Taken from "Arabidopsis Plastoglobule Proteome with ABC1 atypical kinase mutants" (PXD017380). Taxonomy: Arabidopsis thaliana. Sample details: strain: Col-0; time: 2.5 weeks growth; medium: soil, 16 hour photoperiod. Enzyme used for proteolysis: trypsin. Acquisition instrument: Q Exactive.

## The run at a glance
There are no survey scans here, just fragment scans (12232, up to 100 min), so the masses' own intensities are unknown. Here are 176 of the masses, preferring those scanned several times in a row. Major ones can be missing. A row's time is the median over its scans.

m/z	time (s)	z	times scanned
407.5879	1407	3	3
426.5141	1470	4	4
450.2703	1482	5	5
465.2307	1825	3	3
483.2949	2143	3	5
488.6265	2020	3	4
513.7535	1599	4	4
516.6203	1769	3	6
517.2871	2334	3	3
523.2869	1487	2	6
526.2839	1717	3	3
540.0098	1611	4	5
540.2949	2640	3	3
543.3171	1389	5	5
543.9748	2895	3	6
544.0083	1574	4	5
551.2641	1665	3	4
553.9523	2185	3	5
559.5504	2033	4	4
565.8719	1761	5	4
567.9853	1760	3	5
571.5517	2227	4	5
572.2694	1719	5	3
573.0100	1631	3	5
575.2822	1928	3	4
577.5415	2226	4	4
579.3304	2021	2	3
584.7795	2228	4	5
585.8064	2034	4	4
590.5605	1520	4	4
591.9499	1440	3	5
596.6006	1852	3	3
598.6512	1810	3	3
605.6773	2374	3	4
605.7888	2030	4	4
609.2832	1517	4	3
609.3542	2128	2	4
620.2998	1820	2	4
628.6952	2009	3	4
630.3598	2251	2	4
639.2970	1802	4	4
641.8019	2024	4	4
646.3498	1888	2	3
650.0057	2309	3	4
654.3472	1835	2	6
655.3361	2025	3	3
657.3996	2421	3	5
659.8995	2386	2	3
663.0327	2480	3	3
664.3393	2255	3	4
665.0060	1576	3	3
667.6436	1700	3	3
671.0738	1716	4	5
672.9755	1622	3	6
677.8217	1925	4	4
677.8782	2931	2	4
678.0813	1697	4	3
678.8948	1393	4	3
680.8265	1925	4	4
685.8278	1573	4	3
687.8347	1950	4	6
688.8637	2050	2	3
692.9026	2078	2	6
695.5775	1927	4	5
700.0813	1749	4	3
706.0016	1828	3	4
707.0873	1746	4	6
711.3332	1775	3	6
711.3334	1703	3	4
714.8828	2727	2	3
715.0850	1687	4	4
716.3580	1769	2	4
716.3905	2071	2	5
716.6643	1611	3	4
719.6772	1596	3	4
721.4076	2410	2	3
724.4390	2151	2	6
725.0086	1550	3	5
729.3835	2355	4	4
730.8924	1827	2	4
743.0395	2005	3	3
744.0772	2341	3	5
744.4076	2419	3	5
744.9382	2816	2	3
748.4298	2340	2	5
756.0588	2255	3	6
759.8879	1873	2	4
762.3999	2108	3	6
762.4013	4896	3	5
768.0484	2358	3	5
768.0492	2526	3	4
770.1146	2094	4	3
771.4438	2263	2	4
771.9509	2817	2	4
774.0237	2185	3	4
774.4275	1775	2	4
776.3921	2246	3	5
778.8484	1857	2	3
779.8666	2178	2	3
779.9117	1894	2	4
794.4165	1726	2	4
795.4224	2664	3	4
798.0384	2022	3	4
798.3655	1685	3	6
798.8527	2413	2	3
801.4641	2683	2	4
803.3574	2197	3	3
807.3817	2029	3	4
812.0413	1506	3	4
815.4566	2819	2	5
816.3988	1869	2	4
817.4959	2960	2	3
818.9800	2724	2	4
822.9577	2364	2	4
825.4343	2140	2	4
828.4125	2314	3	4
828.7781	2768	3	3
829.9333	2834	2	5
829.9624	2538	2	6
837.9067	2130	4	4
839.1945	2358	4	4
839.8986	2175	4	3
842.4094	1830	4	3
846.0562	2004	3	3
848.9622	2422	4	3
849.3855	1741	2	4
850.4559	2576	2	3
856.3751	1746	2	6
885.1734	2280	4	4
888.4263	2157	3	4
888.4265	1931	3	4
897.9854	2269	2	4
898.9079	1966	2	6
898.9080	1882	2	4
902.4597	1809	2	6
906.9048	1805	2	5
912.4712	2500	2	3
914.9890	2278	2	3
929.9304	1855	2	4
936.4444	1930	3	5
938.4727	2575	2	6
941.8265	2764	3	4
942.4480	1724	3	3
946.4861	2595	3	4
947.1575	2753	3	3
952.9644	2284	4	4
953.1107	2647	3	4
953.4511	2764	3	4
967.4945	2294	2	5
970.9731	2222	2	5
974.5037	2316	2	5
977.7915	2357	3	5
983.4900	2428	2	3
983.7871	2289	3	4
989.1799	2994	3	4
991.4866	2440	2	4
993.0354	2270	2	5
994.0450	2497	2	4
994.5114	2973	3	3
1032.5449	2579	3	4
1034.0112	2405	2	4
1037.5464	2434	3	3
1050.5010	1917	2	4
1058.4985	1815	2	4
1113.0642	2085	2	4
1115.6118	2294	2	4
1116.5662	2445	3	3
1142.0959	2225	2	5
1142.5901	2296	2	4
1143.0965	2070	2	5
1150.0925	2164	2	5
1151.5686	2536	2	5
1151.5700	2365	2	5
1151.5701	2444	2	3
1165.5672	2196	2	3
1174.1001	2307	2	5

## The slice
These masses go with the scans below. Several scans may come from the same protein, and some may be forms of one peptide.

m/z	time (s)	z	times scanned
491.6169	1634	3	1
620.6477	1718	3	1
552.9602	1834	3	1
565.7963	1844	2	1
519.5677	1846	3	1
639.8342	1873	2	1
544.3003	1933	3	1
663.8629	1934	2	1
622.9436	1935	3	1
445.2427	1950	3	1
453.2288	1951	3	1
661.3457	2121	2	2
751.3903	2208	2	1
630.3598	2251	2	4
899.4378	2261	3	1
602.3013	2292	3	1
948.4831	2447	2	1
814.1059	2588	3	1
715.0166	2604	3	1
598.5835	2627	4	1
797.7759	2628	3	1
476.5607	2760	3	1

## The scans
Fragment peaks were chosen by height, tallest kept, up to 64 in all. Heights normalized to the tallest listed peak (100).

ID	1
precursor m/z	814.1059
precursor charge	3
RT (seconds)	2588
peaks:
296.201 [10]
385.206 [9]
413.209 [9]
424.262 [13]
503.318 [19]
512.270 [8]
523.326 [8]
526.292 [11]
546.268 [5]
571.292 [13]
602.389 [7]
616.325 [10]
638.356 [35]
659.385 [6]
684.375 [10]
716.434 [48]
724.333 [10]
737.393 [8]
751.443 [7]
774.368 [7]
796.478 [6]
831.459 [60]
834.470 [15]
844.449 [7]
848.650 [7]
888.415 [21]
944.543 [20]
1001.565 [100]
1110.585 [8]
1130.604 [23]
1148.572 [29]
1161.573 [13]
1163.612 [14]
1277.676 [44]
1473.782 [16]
Likeliest peptide: SEIPVVQVDPVFEGLDGGVGSLVK
Certainty: probable
Protein: 5'-adenylylsulfate reductase 3, chloroplastic (APR3, P92980) (or a close relative)
Assignments: 503.318 (y5+) | 602.389 (y6+ +V) | 716.434 (y8+ +GG) | 831.459 (y9+ +D) | 944.543 (y10+ +L) | 1001.565 (y11+ +G) | 1130.604 (y12+ +E) | 1277.676 (y13+ +F) | 1473.782 (y15+ +PV) | 737.393 (y15++) | 844.449 (y17++ +VD) | 526.292 (b5+) | 834.470 (b8-H2O+) | 523.326 (int PVVQV) | 638.356 (int PVVQVD)

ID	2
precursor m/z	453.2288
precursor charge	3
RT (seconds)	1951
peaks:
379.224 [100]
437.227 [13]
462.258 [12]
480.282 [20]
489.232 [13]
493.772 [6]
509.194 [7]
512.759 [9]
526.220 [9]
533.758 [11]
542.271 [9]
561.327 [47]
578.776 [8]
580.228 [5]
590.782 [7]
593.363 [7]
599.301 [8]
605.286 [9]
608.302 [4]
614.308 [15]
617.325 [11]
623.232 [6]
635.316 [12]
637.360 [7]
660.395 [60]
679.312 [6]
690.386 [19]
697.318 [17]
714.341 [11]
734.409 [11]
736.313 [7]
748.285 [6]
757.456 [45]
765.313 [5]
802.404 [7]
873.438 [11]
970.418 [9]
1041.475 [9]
Likeliest peptide: no confident match

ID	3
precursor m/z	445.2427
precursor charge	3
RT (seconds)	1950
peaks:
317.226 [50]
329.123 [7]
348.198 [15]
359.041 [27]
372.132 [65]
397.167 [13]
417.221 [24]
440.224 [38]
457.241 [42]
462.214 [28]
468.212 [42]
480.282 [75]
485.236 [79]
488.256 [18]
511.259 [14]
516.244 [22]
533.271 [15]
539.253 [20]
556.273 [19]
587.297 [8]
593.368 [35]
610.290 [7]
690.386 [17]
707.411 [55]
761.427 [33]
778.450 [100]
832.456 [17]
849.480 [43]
Likeliest peptide: AADNIAANLYAVK
Certainty: probable
Protein: Photosystem II stability/assembly factor HCF136, chloroplastic (HCF136, O82660)
Assignments: 480.282 (y4+) | 593.368 (y5+ +L) | 707.411 (y6+ +N) | 778.450 (y7+ +A) | 849.480 (y8+ +A) | 485.236 (b5+) | 556.273 (b6+ +A) | 690.386 (y6-NH3+) | 761.427 (y7-NH3+) | 832.456 (y8-NH3+) | 468.212 (b5-NH3+) | 610.290 (b7-NH3+) | 457.241 (a5+)

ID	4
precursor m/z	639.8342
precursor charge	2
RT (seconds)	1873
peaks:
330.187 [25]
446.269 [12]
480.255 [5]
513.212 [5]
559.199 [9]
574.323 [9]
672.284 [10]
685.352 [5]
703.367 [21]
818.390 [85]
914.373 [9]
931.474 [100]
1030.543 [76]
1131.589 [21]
Likeliest peptide: FTVIDEQGEIK
Certainty: confident
Protein: D-ribulose kinase (XK1, Q8L794)
Assignments: 574.323 (y5+) | 703.367 (y6+ +E) | 818.390 (y7+ +D) | 931.474 (y8+ +I) | 1030.543 (y9+ +V) | 1131.589 (y10+ +T) | 685.352 (y6-H2O+) | 330.187 (b3-H2O+)

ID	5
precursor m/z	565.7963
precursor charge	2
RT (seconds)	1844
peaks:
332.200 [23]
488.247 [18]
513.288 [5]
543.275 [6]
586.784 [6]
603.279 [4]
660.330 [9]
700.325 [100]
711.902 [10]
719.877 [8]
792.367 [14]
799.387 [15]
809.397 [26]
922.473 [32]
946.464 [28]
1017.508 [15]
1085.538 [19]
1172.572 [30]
Likeliest peptide: IAFVPDEPSR
Certainty: confident
Protein: Photosystem II stability/assembly factor HCF136, chloroplastic (HCF136, O82660)
Assignments: 488.247 (y4+) | 603.279 (y5+ +D) | 700.325 (y6+ +P) | 799.387 (y7+ +V) | 946.464 (y8+ +F) | 1017.508 (y9+ +A) | 332.200 (b3+ +IAF)

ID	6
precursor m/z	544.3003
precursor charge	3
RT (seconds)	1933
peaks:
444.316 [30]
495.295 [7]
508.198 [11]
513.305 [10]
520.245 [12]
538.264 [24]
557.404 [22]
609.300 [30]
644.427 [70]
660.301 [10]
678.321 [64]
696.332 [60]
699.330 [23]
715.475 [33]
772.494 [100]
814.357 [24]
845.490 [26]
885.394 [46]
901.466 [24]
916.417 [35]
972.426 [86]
Likeliest peptide: AVHTEASYGASLLALK
Certainty: confident
Protein: D-ribulose kinase (XK1, Q8L794)
Assignments: 444.316 (y4+) | 557.404 (y5+ +L) | 715.475 (y7+ +AS) | 772.494 (y8+ +G) | 538.264 (b5+) | 609.300 (b6+ +A) | 696.332 (b7+ +S) | 916.417 (b9+ +YG) | 678.321 (b7-H2O+)

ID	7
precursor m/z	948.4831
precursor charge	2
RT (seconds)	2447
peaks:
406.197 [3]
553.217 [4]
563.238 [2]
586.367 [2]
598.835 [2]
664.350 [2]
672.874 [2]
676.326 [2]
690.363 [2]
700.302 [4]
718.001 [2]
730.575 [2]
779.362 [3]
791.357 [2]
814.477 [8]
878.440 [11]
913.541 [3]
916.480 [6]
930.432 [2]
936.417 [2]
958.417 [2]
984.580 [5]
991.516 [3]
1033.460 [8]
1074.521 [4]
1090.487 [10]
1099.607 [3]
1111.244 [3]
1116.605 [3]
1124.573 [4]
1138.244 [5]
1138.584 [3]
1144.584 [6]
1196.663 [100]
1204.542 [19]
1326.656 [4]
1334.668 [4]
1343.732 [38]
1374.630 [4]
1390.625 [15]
Likeliest peptide: IEYM(+15.99)FPDAVEVQALVR
Certainty: confident
Protein: 5'-adenylylsulfate reductase 3, chloroplastic (APR3, P92980) (or a close relative)
Assignments: 586.367 (y5+) | 814.477 (y7+ +EV) | 913.541 (y8+ +V) | 984.580 (y9+ +A) | 1099.607 (y10+ +D) | 1196.663 (y11+ +P) | 598.835 (y11++) | 1343.732 (y12+ +F) | 406.197 (b3+ +IEY) | 700.302 (b5+ +M(+15.99)F) | 916.480 (p-CH4SO++)

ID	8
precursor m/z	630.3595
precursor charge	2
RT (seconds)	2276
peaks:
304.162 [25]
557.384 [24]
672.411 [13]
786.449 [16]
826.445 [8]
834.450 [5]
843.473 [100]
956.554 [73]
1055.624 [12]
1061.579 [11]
Likeliest peptide: GFVLGNDGVLLR
Certainty: confident
Protein: Photosystem II stability/assembly factor HCF136, chloroplastic (HCF136, O82660)
Assignments: 557.384 (y5+) | 672.411 (y6+ +D) | 786.449 (y7+ +N) | 843.473 (y8+ +G) | 956.554 (y9+ +L) | 1055.624 (y10+ +V) | 304.162 (b3+ +GFV) | 826.445 (y8-NH3+)

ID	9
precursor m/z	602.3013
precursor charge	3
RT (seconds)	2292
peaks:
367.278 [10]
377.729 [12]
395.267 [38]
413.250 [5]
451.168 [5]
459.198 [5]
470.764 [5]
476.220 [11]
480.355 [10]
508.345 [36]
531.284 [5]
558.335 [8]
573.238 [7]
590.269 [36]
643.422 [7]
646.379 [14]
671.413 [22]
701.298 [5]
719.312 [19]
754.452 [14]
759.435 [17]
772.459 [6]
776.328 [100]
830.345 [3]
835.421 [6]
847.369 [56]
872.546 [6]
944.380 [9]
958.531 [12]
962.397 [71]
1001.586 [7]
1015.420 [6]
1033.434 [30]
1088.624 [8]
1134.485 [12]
Likeliest peptide: PAILLYTADAGENWDR
Certainty: confident
Protein: Photosystem II stability/assembly factor HCF136, chloroplastic (HCF136, O82660)
Assignments: 476.220 (y3+ +WDR) | 590.269 (y4+ +N) | 719.312 (y5+ +E) | 776.328 (y6+ +G) | 847.369 (y7+ +A) | 962.397 (y8+ +D) | 1033.434 (y9+ +A) | 1134.485 (y10+ +T) | 395.267 (b4+) | 508.345 (b5+ +L) | 671.413 (b6+ +Y) | 772.459 (b7+ +T) | 958.531 (b9+ +AD) | 459.198 (y3-NH3+) | 573.238 (y4-NH3+) | 701.298 (y5-H2O+) | 830.345 (y7-NH3+) | 944.380 (y8-H2O+) | 1015.420 (y9-H2O+) | 754.452 (b7-H2O+) | 480.355 (a5+) | 643.422 (a6+)

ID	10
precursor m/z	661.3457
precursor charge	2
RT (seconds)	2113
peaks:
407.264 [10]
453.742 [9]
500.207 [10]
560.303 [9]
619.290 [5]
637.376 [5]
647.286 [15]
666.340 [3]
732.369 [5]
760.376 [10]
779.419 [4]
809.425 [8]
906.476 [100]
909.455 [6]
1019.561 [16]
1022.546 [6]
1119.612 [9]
Likeliest peptide: SSQLPGDMVFIK
Certainty: probable
Protein: Photosystem II stability/assembly factor HCF136, chloroplastic (HCF136, O82660)
Assignments: 407.264 (y3+ +FIK) | 637.376 (y5+ +MV) | 809.425 (y7+ +GD) | 906.476 (y8+ +P) | 453.742 (y8++) | 1019.561 (y9+ +L) | 647.286 (int PGDMVF)

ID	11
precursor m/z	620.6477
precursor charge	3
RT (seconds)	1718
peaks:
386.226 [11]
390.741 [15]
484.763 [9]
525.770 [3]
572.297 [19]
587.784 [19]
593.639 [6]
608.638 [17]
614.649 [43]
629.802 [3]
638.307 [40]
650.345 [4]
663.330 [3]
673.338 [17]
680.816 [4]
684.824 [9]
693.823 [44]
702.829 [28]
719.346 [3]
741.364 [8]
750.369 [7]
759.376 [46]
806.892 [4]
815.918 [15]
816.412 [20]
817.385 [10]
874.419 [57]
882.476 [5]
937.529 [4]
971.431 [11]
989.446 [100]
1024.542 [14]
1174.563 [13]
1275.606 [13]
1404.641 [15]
Likeliest peptide: QTLLETK(+57.02)DGGSTWNPR
Certainty: probable
Protein: Photosystem II stability/assembly factor HCF136, chloroplastic (HCF136, O82660)
Assignments: 572.297 (y4+) | 673.338 (y5+ +T) | 817.385 (y7+ +GS) | 874.419 (y8+ +G) | 989.446 (y9+ +D) | 1174.563 (y10+ +K(+57.02)) | 587.784 (y10++) | 1275.606 (y11+ +T) | 638.307 (y11++) | 1404.641 (y12+ +E) | 702.829 (y12++) | 759.376 (y13++ +L) | 815.918 (y14++ +L) | 971.431 (y9-H2O+) | 629.802 (y11-NH3++) | 693.823 (y12-H2O++) | 750.369 (y13-H2O++) | 484.763 (b8-H2O++) | 614.649 (p-H2O+++)

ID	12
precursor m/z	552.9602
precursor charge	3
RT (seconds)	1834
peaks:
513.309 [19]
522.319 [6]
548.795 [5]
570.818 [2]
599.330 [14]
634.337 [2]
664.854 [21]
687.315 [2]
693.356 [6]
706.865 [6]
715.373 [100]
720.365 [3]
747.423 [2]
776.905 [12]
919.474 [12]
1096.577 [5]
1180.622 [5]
Likeliest peptide: NITMGDSFIRPHLR
Certainty: probable
Protein: Histidinol-phosphate aminotransferase 1, chloroplastic (HISN6A, B9DHD3)
Assignments: 522.319 (y4+) | 513.309 (y8++) | 570.818 (y9++ +D) | 599.330 (y10++ +G) | 664.854 (y11++ +M) | 715.373 (y12++ +T) | 1180.622 (y10-NH3+) | 706.865 (y12-NH3++)

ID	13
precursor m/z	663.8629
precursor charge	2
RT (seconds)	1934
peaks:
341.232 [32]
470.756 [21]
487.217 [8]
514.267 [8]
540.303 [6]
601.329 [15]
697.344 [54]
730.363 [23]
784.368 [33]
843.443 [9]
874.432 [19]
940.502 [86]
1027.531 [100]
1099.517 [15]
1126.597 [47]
Likeliest peptide: VTVSPIELEDPK
Certainty: confident
Protein: Ferredoxin--NADP reductase, root isozyme 2, chloroplastic (RFNR2, Q9S9P8)
Assignments: 601.329 (y5+) | 730.363 (y6+ +E) | 843.443 (y7+ +I) | 940.502 (y8+ +P) | 470.756 (y8++) | 1027.531 (y9+ +S) | 514.267 (y9++) | 1126.597 (y10+ +V) | 697.344 (int PIELED)

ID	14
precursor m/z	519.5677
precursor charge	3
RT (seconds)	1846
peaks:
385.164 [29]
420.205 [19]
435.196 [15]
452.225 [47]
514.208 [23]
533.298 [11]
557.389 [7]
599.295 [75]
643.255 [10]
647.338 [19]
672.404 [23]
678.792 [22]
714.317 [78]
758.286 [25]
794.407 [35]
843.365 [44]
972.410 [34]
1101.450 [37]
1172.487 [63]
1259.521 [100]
Likeliest peptide: SIPSAEEEDFNYR
Certainty: confident
Protein: Photosystem II stability/assembly factor HCF136, chloroplastic (HCF136, O82660)
Assignments: 452.225 (y3+ +NYR) | 599.295 (y4+ +F) | 972.410 (y7+ +EED) | 1101.450 (y8+ +E) | 1172.487 (y9+ +A) | 1259.521 (y10+ +S) | 678.792 (y11++ +P) | 843.365 (b8+) | 435.196 (y3-NH3+) | 643.255 (int PSAEEE)

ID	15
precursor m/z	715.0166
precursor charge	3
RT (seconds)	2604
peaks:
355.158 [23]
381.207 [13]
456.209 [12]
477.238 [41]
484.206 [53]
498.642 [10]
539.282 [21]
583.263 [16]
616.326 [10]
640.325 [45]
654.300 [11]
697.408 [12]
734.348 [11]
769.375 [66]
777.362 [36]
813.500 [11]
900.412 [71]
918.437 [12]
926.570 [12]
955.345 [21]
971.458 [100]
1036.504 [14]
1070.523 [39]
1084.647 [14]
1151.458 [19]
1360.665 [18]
Likeliest peptide: SIFEIPGAEEVAMETASFSK
Certainty: probable
Protein: LL-diaminopimelate aminotransferase, chloroplastic (DAP, Q93ZN9)
Assignments: 381.207 (y3+ +FSK) | 539.282 (y5+ +AS) | 640.325 (y6+ +T) | 769.375 (y7+ +E) | 900.412 (y8+ +M) | 971.458 (y9+ +A) | 1070.523 (y10+ +V) | 777.362 (y15++) | 477.238 (b4+) | 484.206 (int PGAEE)

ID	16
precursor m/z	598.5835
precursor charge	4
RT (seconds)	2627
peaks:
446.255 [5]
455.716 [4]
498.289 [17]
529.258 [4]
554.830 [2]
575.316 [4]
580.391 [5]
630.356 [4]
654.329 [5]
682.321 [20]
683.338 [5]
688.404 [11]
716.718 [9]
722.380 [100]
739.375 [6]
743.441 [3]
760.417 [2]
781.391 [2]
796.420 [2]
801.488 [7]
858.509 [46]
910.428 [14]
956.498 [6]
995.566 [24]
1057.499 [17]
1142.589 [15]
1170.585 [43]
Likeliest peptide: LLPRPESDVEFLHGILESIAR
Certainty: probable
Protein: D-ribulose kinase (XK1, Q8L794)
Assignments: 575.316 (y5+) | 688.404 (y6+ +L) | 801.488 (y7+ +I) | 858.509 (y8+ +G) | 995.566 (y9+ +H) | 498.289 (y9++) | 554.830 (y10++ +L) | 956.498 (y17++) | 722.380 (y19+++ +PR) | 682.321 (int PRPESD)

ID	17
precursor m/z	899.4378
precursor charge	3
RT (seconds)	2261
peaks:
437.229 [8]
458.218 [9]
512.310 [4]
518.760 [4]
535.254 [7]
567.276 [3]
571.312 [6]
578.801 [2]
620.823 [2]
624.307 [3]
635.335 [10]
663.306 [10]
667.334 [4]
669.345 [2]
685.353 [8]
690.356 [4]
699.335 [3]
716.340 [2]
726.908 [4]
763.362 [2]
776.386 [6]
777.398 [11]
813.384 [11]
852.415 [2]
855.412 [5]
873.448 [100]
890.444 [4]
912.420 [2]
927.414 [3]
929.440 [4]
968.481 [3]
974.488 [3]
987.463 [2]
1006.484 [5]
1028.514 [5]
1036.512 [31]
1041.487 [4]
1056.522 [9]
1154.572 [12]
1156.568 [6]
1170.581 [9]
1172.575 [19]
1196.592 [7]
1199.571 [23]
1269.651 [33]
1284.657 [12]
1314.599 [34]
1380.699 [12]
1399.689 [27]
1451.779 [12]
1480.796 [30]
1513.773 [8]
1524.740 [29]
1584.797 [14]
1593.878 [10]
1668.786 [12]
Likeliest peptide: LSQEINPM(+15.99)VGSPLDYYPLQSSGER
Certainty: confident
Protein: D-ribulose kinase (XK1, Q8L794)
Assignments: 535.254 (y5+) | 663.306 (y6+ +Q) | 776.386 (y7+ +L) | 873.448 (y8+ +P) | 437.229 (y8++) | 1036.512 (y9+ +Y) | 518.760 (y9++) | 1199.571 (y10+ +Y) | 1314.599 (y11+ +D) | 1524.740 (y13+ +PL) | 1668.786 (y15+ +GS) | 1006.484 (y18++ +PM(+15.99)V) | 458.218 (b4+) | 571.312 (b5+ +I) | 685.353 (b6+ +N) | 929.440 (b8+ +PM(+15.99)) | 1028.514 (b9+ +V) | 1172.575 (b11+ +GS) | 667.334 (b6-H2O+) | 912.420 (b8-NH3+) | 1154.572 (b11-H2O+)

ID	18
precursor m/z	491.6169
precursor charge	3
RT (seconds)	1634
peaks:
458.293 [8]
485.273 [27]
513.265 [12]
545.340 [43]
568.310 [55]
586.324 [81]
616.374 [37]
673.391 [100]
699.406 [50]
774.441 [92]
Likeliest peptide: KQDITITGASTLPK
Certainty: confident
Protein: Heat shock 70 kDa protein 6, chloroplastic (HSP70-6, Q9STW6) (or a close relative)
Assignments: 458.293 (y4+) | 545.340 (y5+ +S) | 616.374 (y6+ +A) | 673.391 (y7+ +G) | 774.441 (y8+ +T) | 485.273 (b4+) | 586.324 (b5+ +T) | 699.406 (b6+ +I) | 568.310 (b5-H2O+)

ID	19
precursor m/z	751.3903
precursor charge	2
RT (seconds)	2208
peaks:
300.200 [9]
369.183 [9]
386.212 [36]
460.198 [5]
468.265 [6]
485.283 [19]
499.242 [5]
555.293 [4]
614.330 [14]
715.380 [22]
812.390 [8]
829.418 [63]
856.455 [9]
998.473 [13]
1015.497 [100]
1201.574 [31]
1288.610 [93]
Likeliest peptide: LVSWWNTEVPNR picked at isotope +1
Certainty: confident
Protein: D-ribulose kinase (XK1, Q8L794)
Assignments: 386.212 (y3+ +PNR) | 485.283 (y4+ +V) | 614.330 (y5+ +E) | 715.380 (y6+ +T) | 829.418 (y7+ +N) | 1015.497 (y8+ +W) | 1201.574 (y9+ +W) | 1288.610 (y10+ +S) | 812.390 (y7-NH3+) | 499.242 (y8-H2O++) | 468.265 (b4-H2O+) | 998.473 (b8-H2O+) | 460.198 (int SWW)

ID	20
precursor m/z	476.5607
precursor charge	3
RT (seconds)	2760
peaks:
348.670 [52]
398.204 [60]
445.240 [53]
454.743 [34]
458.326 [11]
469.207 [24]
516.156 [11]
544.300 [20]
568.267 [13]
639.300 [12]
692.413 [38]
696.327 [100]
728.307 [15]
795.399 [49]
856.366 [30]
Likeliest peptide: REMESVMRMMK
Certainty: possible
Protein: hypothetical protein (AT9943_LOCUS916, A0A7G2DUK9), if the peptide is right
Assignments: 696.327 (y5+) | 348.670 (y5++) | 795.399 (y6+ +V) | 398.204 (y6++)

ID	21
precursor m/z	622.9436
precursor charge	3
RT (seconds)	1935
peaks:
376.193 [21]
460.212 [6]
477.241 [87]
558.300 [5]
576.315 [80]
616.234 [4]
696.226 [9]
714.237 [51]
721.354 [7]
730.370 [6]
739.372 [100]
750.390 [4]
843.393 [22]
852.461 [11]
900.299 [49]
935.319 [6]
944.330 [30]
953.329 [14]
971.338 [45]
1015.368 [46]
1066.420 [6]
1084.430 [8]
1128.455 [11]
Likeliest peptide: SAEMVTDEGAIYVTSNR, carrying an aluminium ion in place of three protons (+23.958 Da) at an undetermined site
Certainty: possible
Protein: Photosystem II stability/assembly factor HCF136, chloroplastic (HCF136, O82660), if the peptide is right
Assignments: 376.193 (y3+ +SNR) | 477.241 (y4+ +T) | 576.315 (y5+ +V) | 739.372 (y6+ +Y) | 852.461 (y7+ +I) | 944.330 (b9+) | 1015.368 (b10+ +A) | 1128.455 (b11+ +I) | 460.212 (y4-NH3+) | 558.300 (y5-H2O+) | 721.354 (y6-H2O+)

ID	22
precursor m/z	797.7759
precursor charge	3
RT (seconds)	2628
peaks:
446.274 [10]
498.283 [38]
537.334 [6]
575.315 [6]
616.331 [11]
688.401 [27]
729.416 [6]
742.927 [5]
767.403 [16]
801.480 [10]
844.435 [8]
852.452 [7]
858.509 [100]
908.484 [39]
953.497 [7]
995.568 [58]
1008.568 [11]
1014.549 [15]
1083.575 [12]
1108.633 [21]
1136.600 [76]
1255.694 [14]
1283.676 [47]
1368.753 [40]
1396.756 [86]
The same neutral mass as scan 16, at another charge and at about the same time. Shared peaks include that scan's y5+, y6+, y7+, y8+, y9+ and y9++.
Likeliest peptide: LLPRPESDVEFLHGILESIAR
Certainty: probable
Protein: D-ribulose kinase (XK1, Q8L794)
Assignments: 446.274 (y4+) | 575.315 (y5+ +E) | 688.401 (y6+ +L) | 801.480 (y7+ +I) | 858.509 (y8+ +G) | 995.568 (y9+ +H) | 498.283 (y9++) | 1108.633 (y10+ +L) | 1255.694 (y11+ +F) | 908.484 (b8+) | 1136.600 (b10+ +VE) | 1283.676 (b11+ +F) | 1396.756 (b12+ +L) | 767.403 (b13++ +H) | 852.452 (b15++ +GI) | 1368.753 (a12+)

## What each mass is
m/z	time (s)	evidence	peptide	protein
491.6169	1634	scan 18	KQDITITGASTLPK	HSP70-6 (or a close relative)
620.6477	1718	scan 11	QTLLETK(+57.02)DGGSTWNPR	HCF136
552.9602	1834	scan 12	NITMGDSFIRPHLR	HISN6A
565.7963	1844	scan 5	IAFVPDEPSR	HCF136
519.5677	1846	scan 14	SIPSAEEEDFNYR	HCF136
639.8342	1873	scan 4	FTVIDEQGEIK	XK1
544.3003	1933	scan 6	AVHTEASYGASLLALK	XK1
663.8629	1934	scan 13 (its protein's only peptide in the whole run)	VTVSPIELEDPK	RFNR2 (rests on one peptide)
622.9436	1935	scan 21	SAEMVTDEGAIYVTSNR with an aluminium ion in place of three protons (+23.958 Da); the site is not settled (only a guess)	HCF136, if the peptide is right
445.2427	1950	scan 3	AADNIAANLYAVK	HCF136
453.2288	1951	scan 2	unassigned	-
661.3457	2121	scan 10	SSQLPGDMVFIK	HCF136
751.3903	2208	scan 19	LVSWWNTEVPNR picked at isotope +1	XK1
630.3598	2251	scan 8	GFVLGNDGVLLR	HCF136
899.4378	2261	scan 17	LSQEINPM(+15.99)VGSPLDYYPLQSSGER	XK1
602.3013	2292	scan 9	PAILLYTADAGENWDR	HCF136
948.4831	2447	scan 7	IEYM(+15.99)FPDAVEVQALVR	APR3 (or a close relative)
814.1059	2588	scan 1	SEIPVVQVDPVFEGLDGGVGSLVK	APR3 (or a close relative)
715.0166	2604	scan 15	SIFEIPGAEEVAMETASFSK	DAP
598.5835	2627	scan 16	LLPRPESDVEFLHGILESIAR	XK1
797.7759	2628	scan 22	LLPRPESDVEFLHGILESIAR	XK1
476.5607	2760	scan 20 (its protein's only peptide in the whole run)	REMESVMRMMK (uncertain)	hypothetical protein (A0A7G2DUK9), if the peptide is right (rests on one peptide)

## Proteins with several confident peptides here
- Scans 1 and 7: 2 peptides of 5'-adenylylsulfate reductase 3, chloroplastic (APR3, P92980). These scans cover residues 164-179 and 227-250 of its 458 residues. Each could also come from a close relative.
- Scans 3, 5, 8, 9, 10, 11 and 14: 7 peptides of Photosystem II stability/assembly factor HCF136, chloroplastic (HCF136, O82660). These scans cover residues 101-110, 118-146, 163-178, 182-193, 370-382 and 389-400 of its 403 residues. Scan 21 may belong here too.
- Scans 4, 6, 16, 17, 19 and 22: 5 peptides of D-ribulose kinase (XK1, Q8L794). These scans cover residues 68-78, 179-190, 353-376, 388-408 and 455-470 of its 478 residues.